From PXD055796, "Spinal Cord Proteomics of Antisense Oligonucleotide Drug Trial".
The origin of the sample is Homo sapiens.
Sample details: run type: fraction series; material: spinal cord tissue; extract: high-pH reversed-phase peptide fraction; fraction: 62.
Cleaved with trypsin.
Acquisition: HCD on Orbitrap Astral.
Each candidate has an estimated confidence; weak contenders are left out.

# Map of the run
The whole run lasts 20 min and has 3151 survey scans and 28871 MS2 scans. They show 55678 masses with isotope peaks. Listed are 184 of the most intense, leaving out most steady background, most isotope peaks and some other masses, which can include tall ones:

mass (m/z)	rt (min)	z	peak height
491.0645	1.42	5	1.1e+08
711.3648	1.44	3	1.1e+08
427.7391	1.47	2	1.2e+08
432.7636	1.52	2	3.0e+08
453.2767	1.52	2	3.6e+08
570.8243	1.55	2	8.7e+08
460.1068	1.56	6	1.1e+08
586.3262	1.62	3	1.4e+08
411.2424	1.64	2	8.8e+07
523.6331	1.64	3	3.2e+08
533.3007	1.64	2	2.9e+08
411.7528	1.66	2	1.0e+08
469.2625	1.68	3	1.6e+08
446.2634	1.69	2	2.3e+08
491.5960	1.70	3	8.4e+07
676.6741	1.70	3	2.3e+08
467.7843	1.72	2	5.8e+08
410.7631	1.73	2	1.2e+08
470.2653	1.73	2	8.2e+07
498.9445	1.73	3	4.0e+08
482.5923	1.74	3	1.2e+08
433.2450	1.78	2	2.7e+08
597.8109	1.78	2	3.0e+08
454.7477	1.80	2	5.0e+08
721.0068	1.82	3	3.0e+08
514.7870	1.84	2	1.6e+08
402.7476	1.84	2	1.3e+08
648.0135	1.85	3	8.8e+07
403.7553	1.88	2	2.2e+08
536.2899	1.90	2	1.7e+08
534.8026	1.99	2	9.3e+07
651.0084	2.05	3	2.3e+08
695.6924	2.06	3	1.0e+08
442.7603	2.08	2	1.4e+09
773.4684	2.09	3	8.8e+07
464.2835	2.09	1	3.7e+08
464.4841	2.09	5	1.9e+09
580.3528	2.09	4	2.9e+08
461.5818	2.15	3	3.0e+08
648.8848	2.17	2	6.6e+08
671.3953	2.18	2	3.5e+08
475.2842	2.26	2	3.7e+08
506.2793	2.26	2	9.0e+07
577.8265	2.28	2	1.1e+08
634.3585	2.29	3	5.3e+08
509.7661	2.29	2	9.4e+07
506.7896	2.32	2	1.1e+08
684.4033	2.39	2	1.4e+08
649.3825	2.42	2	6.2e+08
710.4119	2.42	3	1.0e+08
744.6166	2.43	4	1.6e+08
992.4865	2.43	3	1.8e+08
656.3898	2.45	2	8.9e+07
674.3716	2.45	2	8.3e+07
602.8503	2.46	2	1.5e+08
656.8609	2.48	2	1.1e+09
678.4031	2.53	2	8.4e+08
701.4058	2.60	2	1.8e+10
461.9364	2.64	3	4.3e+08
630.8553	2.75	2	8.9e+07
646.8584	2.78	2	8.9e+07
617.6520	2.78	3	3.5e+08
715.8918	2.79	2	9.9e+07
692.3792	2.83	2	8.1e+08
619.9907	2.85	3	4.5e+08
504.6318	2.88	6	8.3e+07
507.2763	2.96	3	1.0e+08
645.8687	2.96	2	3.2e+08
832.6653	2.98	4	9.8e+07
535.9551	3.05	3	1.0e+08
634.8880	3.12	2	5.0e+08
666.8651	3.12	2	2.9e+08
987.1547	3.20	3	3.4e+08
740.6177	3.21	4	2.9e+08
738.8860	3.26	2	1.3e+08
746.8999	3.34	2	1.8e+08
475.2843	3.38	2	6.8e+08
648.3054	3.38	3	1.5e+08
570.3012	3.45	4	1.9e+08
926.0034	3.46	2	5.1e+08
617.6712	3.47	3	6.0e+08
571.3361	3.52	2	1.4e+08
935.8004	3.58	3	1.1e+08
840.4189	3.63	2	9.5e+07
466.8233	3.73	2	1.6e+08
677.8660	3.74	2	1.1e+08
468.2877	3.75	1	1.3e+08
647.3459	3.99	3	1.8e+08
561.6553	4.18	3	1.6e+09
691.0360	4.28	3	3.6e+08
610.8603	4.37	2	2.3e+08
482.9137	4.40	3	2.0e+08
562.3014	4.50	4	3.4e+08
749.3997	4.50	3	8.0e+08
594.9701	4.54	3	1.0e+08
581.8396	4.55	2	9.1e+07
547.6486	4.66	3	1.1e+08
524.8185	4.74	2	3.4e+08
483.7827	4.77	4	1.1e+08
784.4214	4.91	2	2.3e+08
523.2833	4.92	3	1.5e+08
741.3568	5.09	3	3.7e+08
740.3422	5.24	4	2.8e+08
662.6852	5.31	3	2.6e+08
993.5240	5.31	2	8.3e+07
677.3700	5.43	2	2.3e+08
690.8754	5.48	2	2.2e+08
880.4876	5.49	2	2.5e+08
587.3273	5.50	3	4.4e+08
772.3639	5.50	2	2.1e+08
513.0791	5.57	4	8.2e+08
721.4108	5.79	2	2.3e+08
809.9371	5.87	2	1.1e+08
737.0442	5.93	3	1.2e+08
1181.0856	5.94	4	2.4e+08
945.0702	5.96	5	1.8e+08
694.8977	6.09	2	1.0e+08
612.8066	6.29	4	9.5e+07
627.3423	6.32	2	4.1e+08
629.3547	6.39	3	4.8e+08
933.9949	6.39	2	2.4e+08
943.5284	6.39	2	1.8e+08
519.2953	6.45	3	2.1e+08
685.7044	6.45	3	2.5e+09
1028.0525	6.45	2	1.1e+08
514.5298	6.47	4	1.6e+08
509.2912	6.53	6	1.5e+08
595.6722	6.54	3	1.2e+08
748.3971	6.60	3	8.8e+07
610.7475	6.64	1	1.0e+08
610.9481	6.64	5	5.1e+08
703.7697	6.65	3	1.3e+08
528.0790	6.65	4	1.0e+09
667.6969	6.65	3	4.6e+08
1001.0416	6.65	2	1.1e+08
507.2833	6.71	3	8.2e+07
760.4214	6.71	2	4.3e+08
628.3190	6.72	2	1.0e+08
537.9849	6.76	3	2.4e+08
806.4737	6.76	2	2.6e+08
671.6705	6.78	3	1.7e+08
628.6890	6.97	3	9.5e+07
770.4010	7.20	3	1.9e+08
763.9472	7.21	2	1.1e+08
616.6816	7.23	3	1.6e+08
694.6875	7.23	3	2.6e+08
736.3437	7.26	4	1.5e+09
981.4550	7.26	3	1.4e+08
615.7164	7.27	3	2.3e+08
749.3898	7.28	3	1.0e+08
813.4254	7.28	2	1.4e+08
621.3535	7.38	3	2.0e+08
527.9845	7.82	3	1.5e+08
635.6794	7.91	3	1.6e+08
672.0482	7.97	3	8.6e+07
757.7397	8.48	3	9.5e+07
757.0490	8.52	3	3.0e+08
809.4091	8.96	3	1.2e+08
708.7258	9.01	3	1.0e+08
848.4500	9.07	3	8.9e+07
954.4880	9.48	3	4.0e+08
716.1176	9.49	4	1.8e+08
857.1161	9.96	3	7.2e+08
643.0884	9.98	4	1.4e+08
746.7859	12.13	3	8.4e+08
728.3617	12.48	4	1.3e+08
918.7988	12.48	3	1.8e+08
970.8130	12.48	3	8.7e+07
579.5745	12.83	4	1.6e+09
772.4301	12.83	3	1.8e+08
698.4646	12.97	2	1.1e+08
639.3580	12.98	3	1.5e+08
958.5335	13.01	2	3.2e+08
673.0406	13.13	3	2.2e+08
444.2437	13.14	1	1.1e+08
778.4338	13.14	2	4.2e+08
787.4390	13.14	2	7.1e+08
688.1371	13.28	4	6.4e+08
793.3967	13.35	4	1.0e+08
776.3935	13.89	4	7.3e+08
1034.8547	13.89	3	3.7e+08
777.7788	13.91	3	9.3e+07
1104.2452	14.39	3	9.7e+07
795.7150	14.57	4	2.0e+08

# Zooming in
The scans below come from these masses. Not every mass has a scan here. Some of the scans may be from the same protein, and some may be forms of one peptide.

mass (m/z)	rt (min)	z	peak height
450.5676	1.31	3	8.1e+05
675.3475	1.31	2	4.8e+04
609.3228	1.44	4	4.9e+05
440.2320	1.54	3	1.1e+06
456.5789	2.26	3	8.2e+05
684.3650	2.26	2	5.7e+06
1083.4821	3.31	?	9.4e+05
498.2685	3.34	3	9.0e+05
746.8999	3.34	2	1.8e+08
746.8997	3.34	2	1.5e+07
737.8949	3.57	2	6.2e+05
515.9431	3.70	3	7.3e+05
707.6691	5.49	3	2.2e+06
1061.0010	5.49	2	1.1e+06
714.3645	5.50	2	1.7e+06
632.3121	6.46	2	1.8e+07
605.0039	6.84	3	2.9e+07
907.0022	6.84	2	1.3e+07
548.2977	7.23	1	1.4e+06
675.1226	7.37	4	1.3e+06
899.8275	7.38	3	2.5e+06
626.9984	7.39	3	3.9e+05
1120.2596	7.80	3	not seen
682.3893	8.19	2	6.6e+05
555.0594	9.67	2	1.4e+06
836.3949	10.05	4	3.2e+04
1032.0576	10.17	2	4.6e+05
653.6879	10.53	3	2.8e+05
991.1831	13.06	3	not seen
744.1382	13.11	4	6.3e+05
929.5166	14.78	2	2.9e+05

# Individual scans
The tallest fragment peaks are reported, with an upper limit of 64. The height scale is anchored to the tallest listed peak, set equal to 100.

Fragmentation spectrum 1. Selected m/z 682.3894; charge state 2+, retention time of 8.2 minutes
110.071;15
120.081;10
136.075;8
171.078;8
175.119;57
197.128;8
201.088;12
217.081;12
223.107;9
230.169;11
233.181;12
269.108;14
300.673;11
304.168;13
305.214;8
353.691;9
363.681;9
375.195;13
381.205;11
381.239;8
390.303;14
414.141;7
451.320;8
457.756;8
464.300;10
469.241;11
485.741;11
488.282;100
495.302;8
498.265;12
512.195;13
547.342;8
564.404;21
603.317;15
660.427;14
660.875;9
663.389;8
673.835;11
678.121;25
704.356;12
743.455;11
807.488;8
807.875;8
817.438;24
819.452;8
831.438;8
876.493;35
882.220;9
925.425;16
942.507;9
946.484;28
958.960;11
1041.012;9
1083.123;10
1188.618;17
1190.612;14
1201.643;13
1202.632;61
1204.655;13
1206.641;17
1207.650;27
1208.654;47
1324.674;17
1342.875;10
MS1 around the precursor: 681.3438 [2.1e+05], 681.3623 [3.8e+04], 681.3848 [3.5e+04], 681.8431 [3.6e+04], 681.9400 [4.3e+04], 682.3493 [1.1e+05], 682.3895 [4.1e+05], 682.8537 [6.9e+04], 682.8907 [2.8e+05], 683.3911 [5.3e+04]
Proposed peptides:
#1 (tmtpro)-LELTDLAER, 0.99
Marked peaks: y1 = 175.119, tag ion = 305.214, y3 = 375.195, a1 = 390.303, y4 = 488.282, b2 = 547.342, y5 = 603.317, b3 = 660.427, y6 = 704.356, b4-H2O = 743.455, y7 = 817.438, b5 = 876.493, y8 = 946.484

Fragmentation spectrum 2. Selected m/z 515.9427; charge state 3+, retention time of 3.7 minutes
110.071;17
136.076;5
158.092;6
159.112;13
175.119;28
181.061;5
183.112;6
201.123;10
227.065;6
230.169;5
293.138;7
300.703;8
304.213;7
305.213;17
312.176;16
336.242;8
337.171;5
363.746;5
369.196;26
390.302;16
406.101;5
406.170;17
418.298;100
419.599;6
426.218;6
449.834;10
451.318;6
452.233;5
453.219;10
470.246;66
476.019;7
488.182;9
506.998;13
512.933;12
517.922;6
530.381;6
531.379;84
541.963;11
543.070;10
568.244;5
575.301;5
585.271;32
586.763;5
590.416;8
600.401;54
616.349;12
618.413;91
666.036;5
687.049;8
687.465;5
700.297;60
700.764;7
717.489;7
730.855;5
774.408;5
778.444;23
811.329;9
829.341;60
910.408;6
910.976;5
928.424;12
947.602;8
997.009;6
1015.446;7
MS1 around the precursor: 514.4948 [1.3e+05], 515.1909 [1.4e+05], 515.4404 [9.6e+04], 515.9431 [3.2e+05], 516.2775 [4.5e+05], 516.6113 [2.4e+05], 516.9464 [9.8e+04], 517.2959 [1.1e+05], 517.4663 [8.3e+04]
Proposed peptides:
#1 (tmtpro)-ILSVEDDTGHR, 0.99
Marked peaks: imm. H = 110.071, y1-NH3 = 158.092, y1 = 175.119, int LS-H2O = 183.112, int LS = 201.123, y5^2 = 293.138, tag ion = 305.213, y2 = 312.176, y3 = 369.196, a1 = 390.302, y7-H2O^2 = 406.170, b1 = 418.298, y4-H2O = 452.233, y4-NH3 = 453.219, y4 = 470.246, b2 = 531.379, y5-NH3 = 568.244, y5 = 585.271, a3 = 590.416, b3-H2O = 600.401, b3 = 618.413, y6 = 700.297, b4 = 717.489, y7-H2O = 811.329, y7 = 829.341, y8-H2O = 910.408, y8 = 928.424, y9 = 1015.446

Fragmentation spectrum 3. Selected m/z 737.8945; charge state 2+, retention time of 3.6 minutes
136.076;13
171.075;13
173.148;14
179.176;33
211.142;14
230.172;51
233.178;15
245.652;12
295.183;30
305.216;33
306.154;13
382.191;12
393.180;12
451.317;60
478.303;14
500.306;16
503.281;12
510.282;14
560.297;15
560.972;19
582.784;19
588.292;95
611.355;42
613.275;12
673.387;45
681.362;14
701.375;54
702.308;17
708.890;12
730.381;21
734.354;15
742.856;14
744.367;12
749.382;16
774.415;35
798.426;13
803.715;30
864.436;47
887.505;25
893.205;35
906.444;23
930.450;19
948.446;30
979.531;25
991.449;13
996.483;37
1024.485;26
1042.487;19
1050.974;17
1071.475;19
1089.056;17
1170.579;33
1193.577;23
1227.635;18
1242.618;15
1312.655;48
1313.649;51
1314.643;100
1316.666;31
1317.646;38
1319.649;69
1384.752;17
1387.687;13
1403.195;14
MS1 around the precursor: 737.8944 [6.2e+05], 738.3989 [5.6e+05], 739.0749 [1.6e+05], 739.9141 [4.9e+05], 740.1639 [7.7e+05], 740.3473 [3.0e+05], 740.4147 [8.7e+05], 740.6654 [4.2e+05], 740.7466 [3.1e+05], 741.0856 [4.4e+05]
Proposed peptides:
#1 (tmtpro)-D(-h2o)GEIYC(cam)K(tmtpro), 0.55
#2 (tmtpro)-DGE(-h2o)IYC(cam)K(tmtpro), 0.30
These differ only in where the modification sits.
Marked peaks (top candidate): imm. Y = 136.076, tag ion = 305.216, y1 = 451.317, a3 = 560.297, b3 = 588.292, y2 = 611.355, a4 = 673.387, b4 = 701.375, y3 = 774.415, b5 = 864.436, y4 = 887.505, a6 = 996.483, b6 = 1024.485

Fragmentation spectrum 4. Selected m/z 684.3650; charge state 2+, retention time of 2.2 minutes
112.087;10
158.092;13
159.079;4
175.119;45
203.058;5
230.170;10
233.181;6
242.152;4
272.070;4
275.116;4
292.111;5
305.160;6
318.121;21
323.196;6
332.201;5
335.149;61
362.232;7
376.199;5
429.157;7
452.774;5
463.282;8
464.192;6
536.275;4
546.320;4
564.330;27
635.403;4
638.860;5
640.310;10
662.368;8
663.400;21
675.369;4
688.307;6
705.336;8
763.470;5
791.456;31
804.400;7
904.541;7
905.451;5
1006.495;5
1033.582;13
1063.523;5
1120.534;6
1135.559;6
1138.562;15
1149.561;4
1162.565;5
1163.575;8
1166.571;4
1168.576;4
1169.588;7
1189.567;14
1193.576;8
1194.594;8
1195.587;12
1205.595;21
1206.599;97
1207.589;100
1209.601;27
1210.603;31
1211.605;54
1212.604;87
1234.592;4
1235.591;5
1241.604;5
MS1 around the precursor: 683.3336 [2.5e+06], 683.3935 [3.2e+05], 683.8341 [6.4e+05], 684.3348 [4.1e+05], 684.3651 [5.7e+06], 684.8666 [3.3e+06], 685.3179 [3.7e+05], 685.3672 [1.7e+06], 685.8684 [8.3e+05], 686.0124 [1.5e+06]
Proposed peptides:
#1 (tmtpro)-GTTVQLEC(cam)R, 0.99
Marked peaks: imm. R-NH3 = 112.087, y1-NH3 = 158.092, y1 = 175.119, y2-NH3 = 318.121, y2 = 335.149, b1 = 362.232, b2 = 463.282, y3 = 464.192, b3-H2O = 546.320, b3 = 564.330, a4 = 635.403, b4 = 663.400, y5-NH3 = 688.307, y5 = 705.336, b5 = 791.456, y6 = 804.400, b6 = 904.541, y7 = 905.451, y8 = 1006.495, b7 = 1033.582

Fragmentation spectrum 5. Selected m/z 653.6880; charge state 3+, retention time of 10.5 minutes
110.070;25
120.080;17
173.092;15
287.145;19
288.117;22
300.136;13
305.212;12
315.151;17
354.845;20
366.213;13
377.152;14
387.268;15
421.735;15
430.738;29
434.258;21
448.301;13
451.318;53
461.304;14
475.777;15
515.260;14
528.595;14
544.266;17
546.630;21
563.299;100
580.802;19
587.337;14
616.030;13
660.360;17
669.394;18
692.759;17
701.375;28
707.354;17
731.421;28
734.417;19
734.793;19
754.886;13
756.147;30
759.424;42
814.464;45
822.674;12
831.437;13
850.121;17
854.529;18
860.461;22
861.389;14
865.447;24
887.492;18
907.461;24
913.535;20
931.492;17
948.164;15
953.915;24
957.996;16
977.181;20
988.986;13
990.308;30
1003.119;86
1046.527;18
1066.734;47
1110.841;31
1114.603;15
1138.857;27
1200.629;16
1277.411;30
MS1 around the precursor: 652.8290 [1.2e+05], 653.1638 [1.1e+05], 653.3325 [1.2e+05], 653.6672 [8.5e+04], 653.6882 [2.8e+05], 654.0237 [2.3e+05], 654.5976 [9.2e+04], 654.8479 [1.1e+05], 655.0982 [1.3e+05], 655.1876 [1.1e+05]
Proposed peptides:
#1 (tmtpro)-EEPVTADVINPMALR, 0.99
Marked peaks: int TAD = 288.117, int PMA = 300.136, tag ion = 305.212, b1 = 434.258, b2 = 563.299, y5 = 587.337, b3 = 660.360, y6 = 701.375, y14-NH3^2 = 754.886, b4 = 759.424, y7 = 814.464, b5 = 860.461, y8 = 913.535, b6 = 931.492, b7 = 1046.527, y11 = 1200.629

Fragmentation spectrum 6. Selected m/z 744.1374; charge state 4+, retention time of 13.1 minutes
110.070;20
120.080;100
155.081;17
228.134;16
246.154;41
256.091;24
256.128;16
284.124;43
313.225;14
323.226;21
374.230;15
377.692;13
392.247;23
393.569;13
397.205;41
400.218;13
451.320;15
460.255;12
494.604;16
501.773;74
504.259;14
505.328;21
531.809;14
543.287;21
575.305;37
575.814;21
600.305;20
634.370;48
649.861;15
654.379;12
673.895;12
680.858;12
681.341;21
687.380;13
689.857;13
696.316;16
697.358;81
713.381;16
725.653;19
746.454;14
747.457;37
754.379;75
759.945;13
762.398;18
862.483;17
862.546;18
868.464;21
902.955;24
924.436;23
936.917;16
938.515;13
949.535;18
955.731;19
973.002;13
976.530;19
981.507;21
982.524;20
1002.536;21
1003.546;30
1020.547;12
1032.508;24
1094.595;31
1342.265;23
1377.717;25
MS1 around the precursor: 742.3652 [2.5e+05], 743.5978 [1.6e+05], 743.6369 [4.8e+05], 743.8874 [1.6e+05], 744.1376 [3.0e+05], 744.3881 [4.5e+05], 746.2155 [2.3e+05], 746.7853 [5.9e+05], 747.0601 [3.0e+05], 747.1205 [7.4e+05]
Proposed peptides:
#1 (tmtpro)-SIELDGTFVGAEAPGELGGLGPGPAEAR selected as M+2, 0.99
Marked peaks: imm. F = 120.080, int PG = 155.081, int VGA = 228.134, y2 = 246.154, int PGE = 284.124, y8^2 = 377.692, b1 = 392.247, int PGEL = 397.205, b2 = 505.328, y5 = 543.287, y6 = 600.305, b3 = 634.370, y7 = 697.358, b4 = 747.457, y8 = 754.379, b5 = 862.483, y20^2 = 902.955, y11 = 981.507, b7-H2O = 1002.536, b7-H2O M+1 = 1003.546, b7 = 1020.547, y12 = 1094.595, y15 = 1377.717

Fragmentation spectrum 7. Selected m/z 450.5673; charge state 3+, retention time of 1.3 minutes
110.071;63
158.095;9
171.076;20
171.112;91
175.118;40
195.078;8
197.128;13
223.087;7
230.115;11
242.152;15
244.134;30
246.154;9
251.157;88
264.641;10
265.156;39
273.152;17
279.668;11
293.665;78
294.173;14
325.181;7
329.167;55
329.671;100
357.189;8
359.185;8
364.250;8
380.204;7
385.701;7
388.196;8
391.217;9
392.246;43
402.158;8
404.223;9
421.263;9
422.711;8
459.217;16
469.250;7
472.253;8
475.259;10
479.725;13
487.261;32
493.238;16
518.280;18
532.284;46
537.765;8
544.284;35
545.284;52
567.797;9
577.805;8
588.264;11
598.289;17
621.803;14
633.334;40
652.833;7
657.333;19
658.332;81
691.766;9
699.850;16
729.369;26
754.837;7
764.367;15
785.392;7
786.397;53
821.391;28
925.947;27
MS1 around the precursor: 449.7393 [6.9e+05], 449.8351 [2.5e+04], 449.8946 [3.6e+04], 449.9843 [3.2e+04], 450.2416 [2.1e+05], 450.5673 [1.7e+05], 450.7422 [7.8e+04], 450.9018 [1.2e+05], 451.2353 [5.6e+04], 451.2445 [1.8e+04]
Proposed peptides:
#1 (tmtpro)-SHGMTGAQTR, 0.99
Marked peaks: imm. H = 110.071, y1-NH3 = 158.095, y1 = 175.118, b2^2 = 265.156, b3^2 = 293.665, b4^2 = 359.185, a1 = 364.250, b1 = 392.246, y3 = 404.223, y4 = 475.259, y9^2 = 479.725, y5 = 532.284, b8^2 = 537.765, y6 = 633.334, y7 = 764.367, y8 = 821.391

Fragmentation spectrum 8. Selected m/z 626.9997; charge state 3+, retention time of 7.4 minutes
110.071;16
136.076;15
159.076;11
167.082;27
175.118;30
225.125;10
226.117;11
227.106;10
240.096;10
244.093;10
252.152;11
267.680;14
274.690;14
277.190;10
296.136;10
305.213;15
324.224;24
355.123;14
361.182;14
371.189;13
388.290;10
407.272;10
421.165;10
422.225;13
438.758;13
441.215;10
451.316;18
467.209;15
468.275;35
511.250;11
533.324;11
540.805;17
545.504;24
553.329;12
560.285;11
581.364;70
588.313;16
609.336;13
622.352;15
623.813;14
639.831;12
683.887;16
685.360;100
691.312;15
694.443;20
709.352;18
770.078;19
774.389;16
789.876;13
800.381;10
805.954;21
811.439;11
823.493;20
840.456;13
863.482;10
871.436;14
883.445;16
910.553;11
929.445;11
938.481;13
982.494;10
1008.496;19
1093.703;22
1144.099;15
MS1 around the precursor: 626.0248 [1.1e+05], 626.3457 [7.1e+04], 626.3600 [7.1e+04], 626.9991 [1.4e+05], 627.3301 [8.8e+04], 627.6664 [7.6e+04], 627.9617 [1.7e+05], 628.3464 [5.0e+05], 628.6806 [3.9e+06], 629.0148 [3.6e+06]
Proposed peptides:
#1 (tmtpro)-YLLEQGADPNIADR, 0.99
Marked peaks: imm. Y = 136.076, y1 = 175.118, int GAD = 244.093, tag ion = 305.213, y3 = 361.182, int LEQ = 371.189, b1 = 468.275, int PNIAD = 511.250, b2 = 581.364, y5 = 588.313, y6 = 685.360, b3 = 694.443, y7 = 800.381, b4 = 823.493, y8 = 871.436

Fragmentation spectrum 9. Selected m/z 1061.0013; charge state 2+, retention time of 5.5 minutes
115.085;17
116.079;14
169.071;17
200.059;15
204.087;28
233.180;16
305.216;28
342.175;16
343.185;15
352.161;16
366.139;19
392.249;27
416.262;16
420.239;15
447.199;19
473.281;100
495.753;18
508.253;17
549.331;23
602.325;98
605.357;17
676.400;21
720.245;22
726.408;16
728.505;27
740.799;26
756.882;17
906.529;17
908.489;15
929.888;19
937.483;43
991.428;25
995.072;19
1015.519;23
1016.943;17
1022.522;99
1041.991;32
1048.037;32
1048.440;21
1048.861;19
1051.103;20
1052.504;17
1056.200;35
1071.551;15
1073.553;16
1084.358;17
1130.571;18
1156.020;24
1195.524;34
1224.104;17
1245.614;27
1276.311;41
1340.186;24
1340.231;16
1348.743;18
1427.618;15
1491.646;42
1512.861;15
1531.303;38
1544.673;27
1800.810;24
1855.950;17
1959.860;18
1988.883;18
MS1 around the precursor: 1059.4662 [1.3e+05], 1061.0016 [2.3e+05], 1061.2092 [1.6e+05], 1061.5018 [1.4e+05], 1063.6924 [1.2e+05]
Proposed peptides:
#1 (tmtpro)-SGQVYSFGC(cam)NDEGALGR, 0.99
Marked peaks: tag ion = 305.216, b1 = 392.249, y4 = 416.262, y5 = 473.281, a3 = 549.331, y6 = 602.325, b4 = 676.400, b6-H2O = 908.489, y9 = 991.428, y10 = 1048.440, p-NH3^2 = 1052.504, b7 = 1073.553, b8 = 1130.571, y11 = 1195.524, y13-H2O = 1427.618, y14 = 1544.673

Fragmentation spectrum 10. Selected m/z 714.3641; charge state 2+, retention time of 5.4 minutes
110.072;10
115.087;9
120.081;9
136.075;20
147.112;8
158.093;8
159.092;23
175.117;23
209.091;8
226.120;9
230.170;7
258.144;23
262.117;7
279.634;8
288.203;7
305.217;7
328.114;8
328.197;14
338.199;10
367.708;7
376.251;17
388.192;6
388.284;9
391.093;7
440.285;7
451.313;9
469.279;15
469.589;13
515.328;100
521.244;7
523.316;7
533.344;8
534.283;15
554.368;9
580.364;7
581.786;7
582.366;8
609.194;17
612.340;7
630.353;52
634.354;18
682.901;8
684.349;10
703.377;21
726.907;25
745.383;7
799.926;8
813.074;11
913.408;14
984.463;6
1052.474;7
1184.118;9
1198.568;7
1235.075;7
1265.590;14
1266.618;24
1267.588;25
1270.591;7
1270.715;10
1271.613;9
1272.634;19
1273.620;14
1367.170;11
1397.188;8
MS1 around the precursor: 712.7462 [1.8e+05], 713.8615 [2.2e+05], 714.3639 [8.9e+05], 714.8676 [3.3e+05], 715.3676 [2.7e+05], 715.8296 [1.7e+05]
Proposed peptides:
#1 (tmtpro)-AFC(cam)DDAVGLR, 0.99
Marked peaks: imm. F = 120.081, y1-NH3 = 158.093, y1 = 175.117, y2 = 288.203, y3-NH3 = 328.197, b1 = 376.251, int C(cam)DD = 391.093, y5 = 515.328, b2 = 523.316, y6-H2O = 612.340, y6 = 630.353, y7 = 745.383, b5 = 913.408, y9 = 1052.474

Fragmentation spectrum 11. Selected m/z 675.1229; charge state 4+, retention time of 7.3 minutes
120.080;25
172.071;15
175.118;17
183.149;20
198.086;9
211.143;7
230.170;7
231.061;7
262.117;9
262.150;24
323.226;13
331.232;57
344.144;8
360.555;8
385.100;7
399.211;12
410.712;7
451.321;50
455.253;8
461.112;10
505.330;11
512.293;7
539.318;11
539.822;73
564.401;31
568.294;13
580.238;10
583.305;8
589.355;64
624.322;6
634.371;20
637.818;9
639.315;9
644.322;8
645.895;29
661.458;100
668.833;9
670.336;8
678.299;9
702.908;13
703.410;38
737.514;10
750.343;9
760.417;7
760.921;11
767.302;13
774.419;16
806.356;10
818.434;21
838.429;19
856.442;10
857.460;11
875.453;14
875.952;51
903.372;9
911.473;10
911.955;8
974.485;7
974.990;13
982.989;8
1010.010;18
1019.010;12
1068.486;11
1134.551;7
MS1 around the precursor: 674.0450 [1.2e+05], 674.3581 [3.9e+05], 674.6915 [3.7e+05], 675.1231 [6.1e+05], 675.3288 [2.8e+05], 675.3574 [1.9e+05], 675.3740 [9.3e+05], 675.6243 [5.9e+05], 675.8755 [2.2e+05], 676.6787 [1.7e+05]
Proposed peptides:
#1 (tmtpro)-K(tmtpro)PEDVLDDDDAGSAPLK(tmtpro), 0.99
Marked peaks: int PL-CO = 183.149, int PL = 211.143, int DD = 231.061, y3^2 = 331.232, int EDV = 344.144, y1 = 451.321, int DDDD = 461.112, b4^2 = 539.822, y2 = 564.401, b5^2 = 589.355, b6^2 = 645.895, y3 = 661.458, b7^2 = 703.410, b1 = 737.514, b8^2 = 760.921, b9^2 = 818.434, b10^2 = 875.952, b11^2 = 911.473, b13-H2O^2 = 974.485, b13-NH3^2 = 974.990, b14-H2O^2 = 1010.010, b14^2 = 1019.010

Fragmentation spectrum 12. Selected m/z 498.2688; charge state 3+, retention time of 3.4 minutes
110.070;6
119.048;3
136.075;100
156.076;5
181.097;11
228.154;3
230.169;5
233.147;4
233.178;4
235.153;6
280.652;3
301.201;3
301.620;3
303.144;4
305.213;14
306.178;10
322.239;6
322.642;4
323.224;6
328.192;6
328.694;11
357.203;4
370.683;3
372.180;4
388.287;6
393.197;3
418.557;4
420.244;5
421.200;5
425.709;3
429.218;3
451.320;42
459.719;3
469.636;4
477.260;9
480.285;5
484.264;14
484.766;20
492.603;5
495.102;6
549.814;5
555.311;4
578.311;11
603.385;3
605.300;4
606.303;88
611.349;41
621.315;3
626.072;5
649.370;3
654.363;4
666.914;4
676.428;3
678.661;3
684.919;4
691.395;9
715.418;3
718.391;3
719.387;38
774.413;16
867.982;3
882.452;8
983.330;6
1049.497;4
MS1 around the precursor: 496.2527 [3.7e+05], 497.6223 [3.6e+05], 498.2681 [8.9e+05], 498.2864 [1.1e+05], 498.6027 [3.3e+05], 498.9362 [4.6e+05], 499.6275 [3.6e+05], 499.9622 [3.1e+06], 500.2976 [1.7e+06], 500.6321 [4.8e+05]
Proposed peptides:
#1 (tmtpro)-DGEIYC(cam)K(tmtpro), 0.90
#2 (tmtpro)-DGELYC(cam)K(tmtpro), 0.05
Mass alone cannot separate the I and L versions.
Marked peaks (top candidate): imm. Y = 136.075, tag ion = 305.213, y2^2 = 306.178, b1 = 420.244, y1 = 451.320, b2 = 477.260, a3 = 578.311, b3 = 606.303, y2 = 611.349, a4 = 691.395, b4 = 719.387, y3 = 774.413, b5 = 882.452

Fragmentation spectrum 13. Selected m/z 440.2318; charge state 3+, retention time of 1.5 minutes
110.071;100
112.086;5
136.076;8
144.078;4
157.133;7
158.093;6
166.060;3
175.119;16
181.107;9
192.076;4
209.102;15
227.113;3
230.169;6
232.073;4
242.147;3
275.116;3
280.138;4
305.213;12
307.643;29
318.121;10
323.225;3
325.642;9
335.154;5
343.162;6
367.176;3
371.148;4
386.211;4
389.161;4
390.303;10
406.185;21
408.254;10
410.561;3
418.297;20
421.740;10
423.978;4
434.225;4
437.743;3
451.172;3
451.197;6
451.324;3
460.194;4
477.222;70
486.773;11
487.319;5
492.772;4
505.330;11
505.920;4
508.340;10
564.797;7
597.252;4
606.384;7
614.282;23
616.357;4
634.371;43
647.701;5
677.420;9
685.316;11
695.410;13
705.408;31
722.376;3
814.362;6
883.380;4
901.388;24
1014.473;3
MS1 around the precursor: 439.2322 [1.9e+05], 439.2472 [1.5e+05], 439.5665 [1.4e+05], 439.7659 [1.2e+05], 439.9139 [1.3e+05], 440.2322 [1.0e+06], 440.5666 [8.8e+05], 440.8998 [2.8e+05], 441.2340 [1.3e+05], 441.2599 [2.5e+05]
Proposed peptides:
#1 (tmtpro)-LSEAHAAC(cam)R, 0.99
Marked peaks: imm. H = 110.071, imm. R-NH3 = 112.086, y1-NH3 = 158.093, y1 = 175.119, int AH-CO = 181.107, int AH = 209.102, int AC(cam) = 232.073, int AHA = 280.138, tag ion = 305.213, y5^2 = 307.643, y2-NH3 = 318.121, y2 = 335.154, y6^2 = 343.162, y3-NH3 = 389.161, a1 = 390.303, y3 = 406.185, b1 = 418.297, b5^2 = 421.740, p-H2O^3 = 434.225, y8^2 = 451.197, y4-NH3 = 460.194, y4 = 477.222, b2-H2O = 487.319, b7^2 = 492.772, b2 = 505.330, y5-NH3 = 597.252, a3 = 606.384, y5 = 614.282, b3-H2O = 616.357, b3 = 634.371, y6 = 685.316, b4 = 705.408, y7 = 814.362, y8-H2O = 883.380, y8 = 901.388

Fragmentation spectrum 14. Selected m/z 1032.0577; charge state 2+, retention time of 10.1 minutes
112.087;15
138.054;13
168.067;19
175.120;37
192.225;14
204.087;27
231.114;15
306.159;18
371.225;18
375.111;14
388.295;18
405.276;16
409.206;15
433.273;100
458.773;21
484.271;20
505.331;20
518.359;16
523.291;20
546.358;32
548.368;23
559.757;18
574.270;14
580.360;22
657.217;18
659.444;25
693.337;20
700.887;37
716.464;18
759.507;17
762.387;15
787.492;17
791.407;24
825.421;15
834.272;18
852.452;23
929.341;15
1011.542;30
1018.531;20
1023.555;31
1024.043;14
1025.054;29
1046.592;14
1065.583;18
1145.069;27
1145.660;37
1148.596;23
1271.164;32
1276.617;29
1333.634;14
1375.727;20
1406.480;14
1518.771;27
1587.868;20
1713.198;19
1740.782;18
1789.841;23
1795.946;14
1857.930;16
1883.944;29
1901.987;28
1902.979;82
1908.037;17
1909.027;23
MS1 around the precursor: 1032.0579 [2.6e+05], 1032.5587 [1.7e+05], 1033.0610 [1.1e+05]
Proposed peptides:
#1 (tmtpro)-QLLQEEVGAVGVETMR, 0.99
Marked peaks: imm. R-NH3 = 112.087, y1 = 175.120, y2 = 306.159, a1 = 405.276, b1 = 433.273, a2 = 518.359, b2 = 546.358, b3 = 659.444, a4 = 759.507, b4 = 787.492, y7 = 791.407, y10 = 1018.531, p-NH3^2 = 1023.555, y12 = 1276.617

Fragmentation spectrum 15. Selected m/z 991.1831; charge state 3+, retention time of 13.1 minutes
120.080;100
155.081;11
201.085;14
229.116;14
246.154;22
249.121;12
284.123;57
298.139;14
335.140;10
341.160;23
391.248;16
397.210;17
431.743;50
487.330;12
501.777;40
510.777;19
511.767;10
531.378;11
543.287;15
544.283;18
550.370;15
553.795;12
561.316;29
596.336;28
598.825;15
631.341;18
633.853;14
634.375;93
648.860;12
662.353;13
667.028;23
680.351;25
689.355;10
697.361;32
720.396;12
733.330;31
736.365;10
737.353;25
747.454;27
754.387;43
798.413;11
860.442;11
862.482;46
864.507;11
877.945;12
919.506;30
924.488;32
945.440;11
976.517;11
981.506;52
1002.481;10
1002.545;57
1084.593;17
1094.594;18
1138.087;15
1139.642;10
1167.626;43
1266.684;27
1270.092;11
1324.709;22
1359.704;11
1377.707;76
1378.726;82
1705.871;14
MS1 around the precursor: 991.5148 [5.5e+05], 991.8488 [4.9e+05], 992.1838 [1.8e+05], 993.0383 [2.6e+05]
Proposed peptides:
#1 (tmtpro)-SIELDGTFVGAEAPGELGGLGPGPAEAR, 0.99
Marked peaks: imm. F = 120.080, int PG = 155.081, int AE = 201.085, int LD = 229.116, y2 = 246.154, int TF = 249.121, int PGE = 284.123, int EAP = 298.139, int PGEL = 397.210, y5 = 543.287, b3 = 634.375, y15-H2O^2 = 680.351, y15^2 = 689.355, y7 = 697.361, y8-H2O = 736.365, y8-NH3 = 737.353, b4 = 747.454, y8 = 754.387, b5 = 862.482, b6 = 919.506, y10 = 924.488, y11 = 981.506, b7-H2O = 1002.545, y12 = 1094.594, b8 = 1167.626, b9 = 1266.684, y15-H2O = 1359.704, y15 = 1377.707, y19 = 1705.871

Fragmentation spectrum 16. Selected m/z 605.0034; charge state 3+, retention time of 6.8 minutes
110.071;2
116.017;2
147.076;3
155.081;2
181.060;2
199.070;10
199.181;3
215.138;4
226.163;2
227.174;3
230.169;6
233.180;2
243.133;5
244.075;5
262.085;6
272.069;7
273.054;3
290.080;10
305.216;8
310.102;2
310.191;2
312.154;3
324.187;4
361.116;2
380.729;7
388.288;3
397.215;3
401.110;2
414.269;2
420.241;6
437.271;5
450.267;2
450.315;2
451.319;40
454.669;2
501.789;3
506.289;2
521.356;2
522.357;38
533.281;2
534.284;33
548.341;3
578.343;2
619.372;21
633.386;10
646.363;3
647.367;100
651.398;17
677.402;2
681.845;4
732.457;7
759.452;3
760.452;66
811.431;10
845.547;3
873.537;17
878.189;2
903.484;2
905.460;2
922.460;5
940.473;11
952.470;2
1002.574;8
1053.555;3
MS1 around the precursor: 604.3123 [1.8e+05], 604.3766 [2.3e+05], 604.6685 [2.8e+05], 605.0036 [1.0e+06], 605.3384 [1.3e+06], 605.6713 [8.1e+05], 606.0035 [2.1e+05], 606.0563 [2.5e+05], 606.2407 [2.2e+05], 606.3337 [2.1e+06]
Proposed peptides:
#1 (tmtpro)-DNILIEC(cam)EAK(tmtpro), 0.99
Marked peaks: int IL-CO = 199.181, int IE-CO = 215.138, y1^2 = 226.163, int IL = 227.174, int IE = 243.133, int EC(cam)-CO = 262.085, int EC(cam)-H2O = 272.069, int EC(cam) = 290.080, tag ion = 305.216, int C(cam)EA = 361.116, y4-H2O^2 = 397.215, b1 = 420.241, y1 = 451.319, a2 = 506.289, y2 = 522.357, b2 = 534.284, a3 = 619.372, y3-H2O = 633.386, b3 = 647.367, y3 = 651.398, a4 = 732.457, b4 = 760.452, y4 = 811.431, b5 = 873.537, y5-H2O = 922.460, y5 = 940.473, b6 = 1002.574, y6 = 1053.555

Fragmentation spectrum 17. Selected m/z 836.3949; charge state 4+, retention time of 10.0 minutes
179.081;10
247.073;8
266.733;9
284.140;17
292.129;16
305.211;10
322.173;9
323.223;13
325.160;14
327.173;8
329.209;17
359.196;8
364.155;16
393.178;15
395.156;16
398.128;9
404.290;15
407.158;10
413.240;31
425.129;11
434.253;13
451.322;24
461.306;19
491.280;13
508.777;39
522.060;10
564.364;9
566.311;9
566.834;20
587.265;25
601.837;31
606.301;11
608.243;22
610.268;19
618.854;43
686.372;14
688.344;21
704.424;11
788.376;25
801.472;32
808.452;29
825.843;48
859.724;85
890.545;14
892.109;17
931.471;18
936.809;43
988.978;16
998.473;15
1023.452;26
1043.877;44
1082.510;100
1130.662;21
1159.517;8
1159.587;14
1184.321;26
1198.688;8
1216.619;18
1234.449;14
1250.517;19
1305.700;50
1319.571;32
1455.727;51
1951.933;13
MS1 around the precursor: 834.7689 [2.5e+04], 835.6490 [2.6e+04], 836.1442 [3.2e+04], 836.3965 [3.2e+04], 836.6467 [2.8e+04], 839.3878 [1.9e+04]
Proposed peptides: no reliable match

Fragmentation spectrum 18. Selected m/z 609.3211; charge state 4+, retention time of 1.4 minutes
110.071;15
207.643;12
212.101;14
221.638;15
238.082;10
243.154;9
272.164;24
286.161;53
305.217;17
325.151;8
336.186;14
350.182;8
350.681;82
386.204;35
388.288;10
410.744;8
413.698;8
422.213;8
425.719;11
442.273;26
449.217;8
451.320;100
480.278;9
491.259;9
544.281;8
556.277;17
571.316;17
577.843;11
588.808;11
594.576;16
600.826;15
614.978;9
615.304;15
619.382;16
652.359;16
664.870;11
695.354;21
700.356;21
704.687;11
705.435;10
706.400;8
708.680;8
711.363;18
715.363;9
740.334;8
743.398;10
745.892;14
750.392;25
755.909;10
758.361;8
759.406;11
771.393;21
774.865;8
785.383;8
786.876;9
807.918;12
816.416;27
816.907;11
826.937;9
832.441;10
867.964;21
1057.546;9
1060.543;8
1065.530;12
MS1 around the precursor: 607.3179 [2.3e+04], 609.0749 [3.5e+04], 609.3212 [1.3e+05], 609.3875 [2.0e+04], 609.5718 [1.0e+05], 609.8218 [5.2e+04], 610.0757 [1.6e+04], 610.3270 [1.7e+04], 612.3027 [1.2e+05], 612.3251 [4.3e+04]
Proposed peptides:
#1 (tmtpro)-HEEAPGHRPTTNPN(-nh3)ASK(tmtpro), 0.55
#2 (tmtpro)-HEEAPGHRPTTN(-nh3)PNASK(tmtpro), 0.15
These differ only in where the modification sits.
Marked peaks (top candidate): imm. H = 110.071, int NP = 212.101, b1^2 = 221.638, b2^2 = 286.161, b3^2 = 350.681, b4^2 = 386.204, b5-H2O^2 = 425.719, b1 = 442.273, y1 = 451.320, b2 = 571.316, b3 = 700.356, y4 = 706.400, a4 = 743.398, b11-H2O^2 = 750.392, b4 = 771.393, b12^2 = 816.416, y13^2 = 832.441, y14^2 = 867.964

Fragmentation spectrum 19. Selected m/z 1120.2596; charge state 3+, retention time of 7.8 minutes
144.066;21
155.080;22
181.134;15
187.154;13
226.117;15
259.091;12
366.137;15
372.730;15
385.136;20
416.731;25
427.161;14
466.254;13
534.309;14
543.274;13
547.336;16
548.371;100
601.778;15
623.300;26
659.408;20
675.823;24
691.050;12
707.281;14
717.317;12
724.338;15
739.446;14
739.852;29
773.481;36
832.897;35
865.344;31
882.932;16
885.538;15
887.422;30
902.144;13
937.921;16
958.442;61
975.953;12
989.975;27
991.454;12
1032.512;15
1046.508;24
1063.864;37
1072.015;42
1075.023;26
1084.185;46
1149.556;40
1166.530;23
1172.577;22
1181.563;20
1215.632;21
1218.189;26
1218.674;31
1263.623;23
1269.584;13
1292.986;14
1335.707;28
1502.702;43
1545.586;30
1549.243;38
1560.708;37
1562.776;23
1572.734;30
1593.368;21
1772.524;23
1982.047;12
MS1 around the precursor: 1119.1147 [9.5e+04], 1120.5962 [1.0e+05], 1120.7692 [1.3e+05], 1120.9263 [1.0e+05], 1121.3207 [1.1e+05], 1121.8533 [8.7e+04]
Proposed peptides:
#1 (tmtpro)-TREDNDLDSQVSQEGLGPVLQPQPK(tmtpro), 0.90
Marked peaks: y2 = 548.371, b8-H2O^2 = 623.300, y3-NH3 = 659.408, b9^2 = 675.823, b10^2 = 739.852, y4 = 773.481, b12^2 = 832.897, b15^2 = 989.975, b16^2 = 1046.508, b17^2 = 1075.023, b8 = 1263.623

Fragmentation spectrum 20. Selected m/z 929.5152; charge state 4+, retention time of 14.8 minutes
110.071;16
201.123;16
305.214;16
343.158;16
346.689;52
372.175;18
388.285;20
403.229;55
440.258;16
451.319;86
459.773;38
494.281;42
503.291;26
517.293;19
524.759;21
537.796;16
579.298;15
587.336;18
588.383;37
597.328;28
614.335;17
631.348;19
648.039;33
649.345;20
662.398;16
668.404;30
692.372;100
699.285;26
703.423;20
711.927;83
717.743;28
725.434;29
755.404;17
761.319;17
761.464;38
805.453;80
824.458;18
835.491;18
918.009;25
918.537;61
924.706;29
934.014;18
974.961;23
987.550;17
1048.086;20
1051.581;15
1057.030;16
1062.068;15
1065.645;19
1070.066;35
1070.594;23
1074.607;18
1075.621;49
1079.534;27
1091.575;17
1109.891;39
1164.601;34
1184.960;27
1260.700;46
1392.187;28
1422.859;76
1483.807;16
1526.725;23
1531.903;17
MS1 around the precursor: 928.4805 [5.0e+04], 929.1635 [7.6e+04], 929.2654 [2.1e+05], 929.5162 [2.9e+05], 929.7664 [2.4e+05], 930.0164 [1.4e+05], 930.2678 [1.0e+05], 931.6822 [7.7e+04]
Proposed peptides:
#1 (tmtpro)-C(cam)NLLLSSVSIALGNTGC(cam)QVPLFVQIHHK(tmtpro) selected as M+1, 0.90
Marked peaks: imm. H = 110.071, int LS = 201.123, tag ion = 305.214, y1 = 451.319, y2 = 588.383, b3 = 692.372, y9-NH3^2 = 703.423, y9^2 = 711.927, y3 = 725.434, y10^2 = 761.464, b4 = 805.453, b5 = 918.537, y13^2 = 934.014, b6-H2O = 987.550, y6 = 1065.645, y16^2 = 1070.066, b9-H2O = 1260.700, y9 = 1422.859

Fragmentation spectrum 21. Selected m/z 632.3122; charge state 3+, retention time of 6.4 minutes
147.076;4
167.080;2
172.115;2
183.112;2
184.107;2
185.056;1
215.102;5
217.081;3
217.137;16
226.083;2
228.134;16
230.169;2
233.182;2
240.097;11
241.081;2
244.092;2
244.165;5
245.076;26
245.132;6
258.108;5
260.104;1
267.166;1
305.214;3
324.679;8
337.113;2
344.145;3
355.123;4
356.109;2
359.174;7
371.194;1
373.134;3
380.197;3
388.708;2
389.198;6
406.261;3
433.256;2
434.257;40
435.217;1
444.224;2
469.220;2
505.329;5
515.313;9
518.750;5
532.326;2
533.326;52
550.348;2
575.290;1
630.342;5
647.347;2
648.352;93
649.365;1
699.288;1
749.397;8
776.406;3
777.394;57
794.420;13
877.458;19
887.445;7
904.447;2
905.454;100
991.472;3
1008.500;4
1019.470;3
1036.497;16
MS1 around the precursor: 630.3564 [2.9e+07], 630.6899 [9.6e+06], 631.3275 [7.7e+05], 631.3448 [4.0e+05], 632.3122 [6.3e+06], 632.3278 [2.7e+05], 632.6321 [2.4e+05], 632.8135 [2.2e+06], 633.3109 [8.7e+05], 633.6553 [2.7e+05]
Proposed peptides: no peptide assigned

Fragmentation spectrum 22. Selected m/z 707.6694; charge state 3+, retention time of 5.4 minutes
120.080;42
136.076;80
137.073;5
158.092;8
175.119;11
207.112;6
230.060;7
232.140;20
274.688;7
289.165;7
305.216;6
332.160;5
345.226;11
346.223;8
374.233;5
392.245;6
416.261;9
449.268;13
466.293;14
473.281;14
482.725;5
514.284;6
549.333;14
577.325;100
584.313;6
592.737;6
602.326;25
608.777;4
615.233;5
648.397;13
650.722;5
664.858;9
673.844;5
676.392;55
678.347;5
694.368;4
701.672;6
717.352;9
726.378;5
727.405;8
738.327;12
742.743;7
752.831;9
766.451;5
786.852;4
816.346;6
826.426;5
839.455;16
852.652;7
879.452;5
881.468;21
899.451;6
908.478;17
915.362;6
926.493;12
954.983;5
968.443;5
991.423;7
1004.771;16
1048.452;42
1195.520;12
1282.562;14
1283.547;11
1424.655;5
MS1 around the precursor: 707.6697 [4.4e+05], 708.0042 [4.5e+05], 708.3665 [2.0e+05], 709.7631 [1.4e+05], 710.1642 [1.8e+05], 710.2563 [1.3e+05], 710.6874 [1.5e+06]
The same neutral mass as scan 9, at another charge and at about the same time. Recurring here: that scan's b1, b4, y4, y5, y6, y9, y10 and y11.
Proposed peptides:
#1 (tmtpro)-SGQVYSFGC(cam)NDEGALGR, 0.99
Marked peaks: imm. F = 120.080, imm. Y = 136.076, y1-NH3 = 158.092, y1 = 175.119, y2 = 232.140, tag ion = 305.216, y3 = 345.226, b1 = 392.245, y4 = 416.261, b2 = 449.268, y5 = 473.281, a3 = 549.333, b3 = 577.325, y6-H2O = 584.313, y6 = 602.326, a4 = 648.397, b4 = 676.392, p-H2O^3 = 701.672, y7 = 717.352, b5 = 839.455, b6-H2O = 908.478, b6 = 926.493, y9 = 991.423, y10 = 1048.452, y11 = 1195.520, y12 = 1282.562

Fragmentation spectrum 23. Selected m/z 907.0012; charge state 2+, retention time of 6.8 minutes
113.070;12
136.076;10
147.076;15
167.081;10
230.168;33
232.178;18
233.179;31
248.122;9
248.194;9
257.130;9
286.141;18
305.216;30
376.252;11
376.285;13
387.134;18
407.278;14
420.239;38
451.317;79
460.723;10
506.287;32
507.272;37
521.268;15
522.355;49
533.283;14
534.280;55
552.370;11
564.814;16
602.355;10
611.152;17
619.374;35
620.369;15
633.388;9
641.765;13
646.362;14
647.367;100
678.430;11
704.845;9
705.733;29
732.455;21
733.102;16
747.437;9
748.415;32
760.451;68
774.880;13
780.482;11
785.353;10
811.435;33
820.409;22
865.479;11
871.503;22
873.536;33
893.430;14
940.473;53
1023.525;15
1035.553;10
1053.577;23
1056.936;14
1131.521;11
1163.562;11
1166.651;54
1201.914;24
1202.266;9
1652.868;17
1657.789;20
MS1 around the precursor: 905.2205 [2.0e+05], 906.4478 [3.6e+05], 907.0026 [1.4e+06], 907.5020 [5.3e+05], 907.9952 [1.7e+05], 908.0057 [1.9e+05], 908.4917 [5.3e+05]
The same neutral mass as scan 16, in a different charge state and at about the same time. Recurring here: scan 16's b3, b4, b5, y1, y2, y4, y5 and y6.
Proposed peptides:
#1 (tmtpro)-DNILIEC(cam)EAK(tmtpro), 0.99
Marked peaks: tag ion = 305.216, b1 = 420.239, y1 = 451.317, a2 = 506.287, y2 = 522.355, b2 = 534.280, a3 = 619.374, y3-H2O = 633.388, b3 = 647.367, a4 = 732.455, b4 = 760.451, y4 = 811.435, b5 = 873.536, y5 = 940.473, y6-H2O = 1035.553, y6 = 1053.577, y7 = 1166.651

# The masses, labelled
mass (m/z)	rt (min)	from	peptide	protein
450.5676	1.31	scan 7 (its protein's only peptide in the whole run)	(tmtpro)-SHGMTGAQTR	BLTP1 (rests on one peptide)
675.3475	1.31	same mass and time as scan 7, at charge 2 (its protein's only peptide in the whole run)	(tmtpro)-SHGMTGAQTR	BLTP1 (rests on one peptide)
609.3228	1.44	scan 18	(tmtpro)-HEEAPGHRPTTNPN(-nh3)ASK(tmtpro) (uncertain)	CSRP1, if the peptide is right
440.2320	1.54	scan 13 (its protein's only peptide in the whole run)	(tmtpro)-LSEAHAAC(cam)R	HAPLN2 (rests on one peptide)
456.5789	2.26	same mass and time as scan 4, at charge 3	(tmtpro)-GTTVQLEC(cam)R	NFASC
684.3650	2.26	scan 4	(tmtpro)-GTTVQLEC(cam)R	NFASC
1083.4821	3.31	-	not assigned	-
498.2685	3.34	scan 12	(tmtpro)-DGEIYC(cam)K(tmtpro)	CSRP1 (or a close relative)
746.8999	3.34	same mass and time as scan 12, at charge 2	(tmtpro)-DGEIYC(cam)K(tmtpro)	CSRP1 (or a close relative)
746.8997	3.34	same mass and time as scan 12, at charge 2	(tmtpro)-DGEIYC(cam)K(tmtpro)	CSRP1 (or a close relative)
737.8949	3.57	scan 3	(tmtpro)-D(-h2o)GEIYC(cam)K(tmtpro) (site uncertain)	CSRP1 (or a close relative)
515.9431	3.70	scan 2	(tmtpro)-ILSVEDDTGHR	GCN1
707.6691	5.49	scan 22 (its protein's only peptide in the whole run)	(tmtpro)-SGQVYSFGC(cam)NDEGALGR	RCC1 (rests on one peptide)
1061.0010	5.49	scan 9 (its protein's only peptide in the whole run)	(tmtpro)-SGQVYSFGC(cam)NDEGALGR	RCC1 (rests on one peptide)
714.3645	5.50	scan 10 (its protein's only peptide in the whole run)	(tmtpro)-AFC(cam)DDAVGLR	RAP1GAP2 (rests on one peptide)
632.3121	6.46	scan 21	not assigned	-
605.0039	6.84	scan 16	(tmtpro)-DNILIEC(cam)EAK(tmtpro)	NFASC
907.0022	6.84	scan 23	(tmtpro)-DNILIEC(cam)EAK(tmtpro)	NFASC
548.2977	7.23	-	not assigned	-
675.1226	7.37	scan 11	(tmtpro)-K(tmtpro)PEDVLDDDDAGSAPLK(tmtpro)	BSG
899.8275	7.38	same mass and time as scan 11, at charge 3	(tmtpro)-K(tmtpro)PEDVLDDDDAGSAPLK(tmtpro)	BSG
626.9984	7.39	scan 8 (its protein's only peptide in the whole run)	(tmtpro)-YLLEQGADPNIADR	ANKRD34A (rests on one peptide)
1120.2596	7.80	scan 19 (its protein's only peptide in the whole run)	(tmtpro)-TREDNDLDSQVSQEGLGPVLQPQPK(tmtpro)	HAX1 (rests on one peptide)
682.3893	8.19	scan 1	(tmtpro)-LELTDLAER	NFASC
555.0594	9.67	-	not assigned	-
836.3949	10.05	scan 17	not assigned	-
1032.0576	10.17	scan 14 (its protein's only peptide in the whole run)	(tmtpro)-QLLQEEVGAVGVETMR	LDHD (rests on one peptide)
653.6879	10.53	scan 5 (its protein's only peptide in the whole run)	(tmtpro)-EEPVTADVINPMALR	SART1 (rests on one peptide)
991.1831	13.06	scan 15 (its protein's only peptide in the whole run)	(tmtpro)-SIELDGTFVGAEAPGELGGLGPGPAEAR	SLC8A2 (rests on one peptide)
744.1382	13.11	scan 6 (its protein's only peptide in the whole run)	(tmtpro)-SIELDGTFVGAEAPGELGGLGPGPAEAR selected as M+2	SLC8A2 (rests on one peptide)
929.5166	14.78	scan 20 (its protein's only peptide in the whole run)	(tmtpro)-C(cam)NLLLSSVSIALGNTGC(cam)QVPLFVQIHHK(tmtpro) selected as M+1	RAB3GAP1 (rests on one peptide)

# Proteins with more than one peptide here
- Scans 1, 4, 16 and 23: 3 peptides of Neurofascin (NFASC, O94856). These scans cover residues 57-66, 536-544 and 634-642 of its 1347 residues.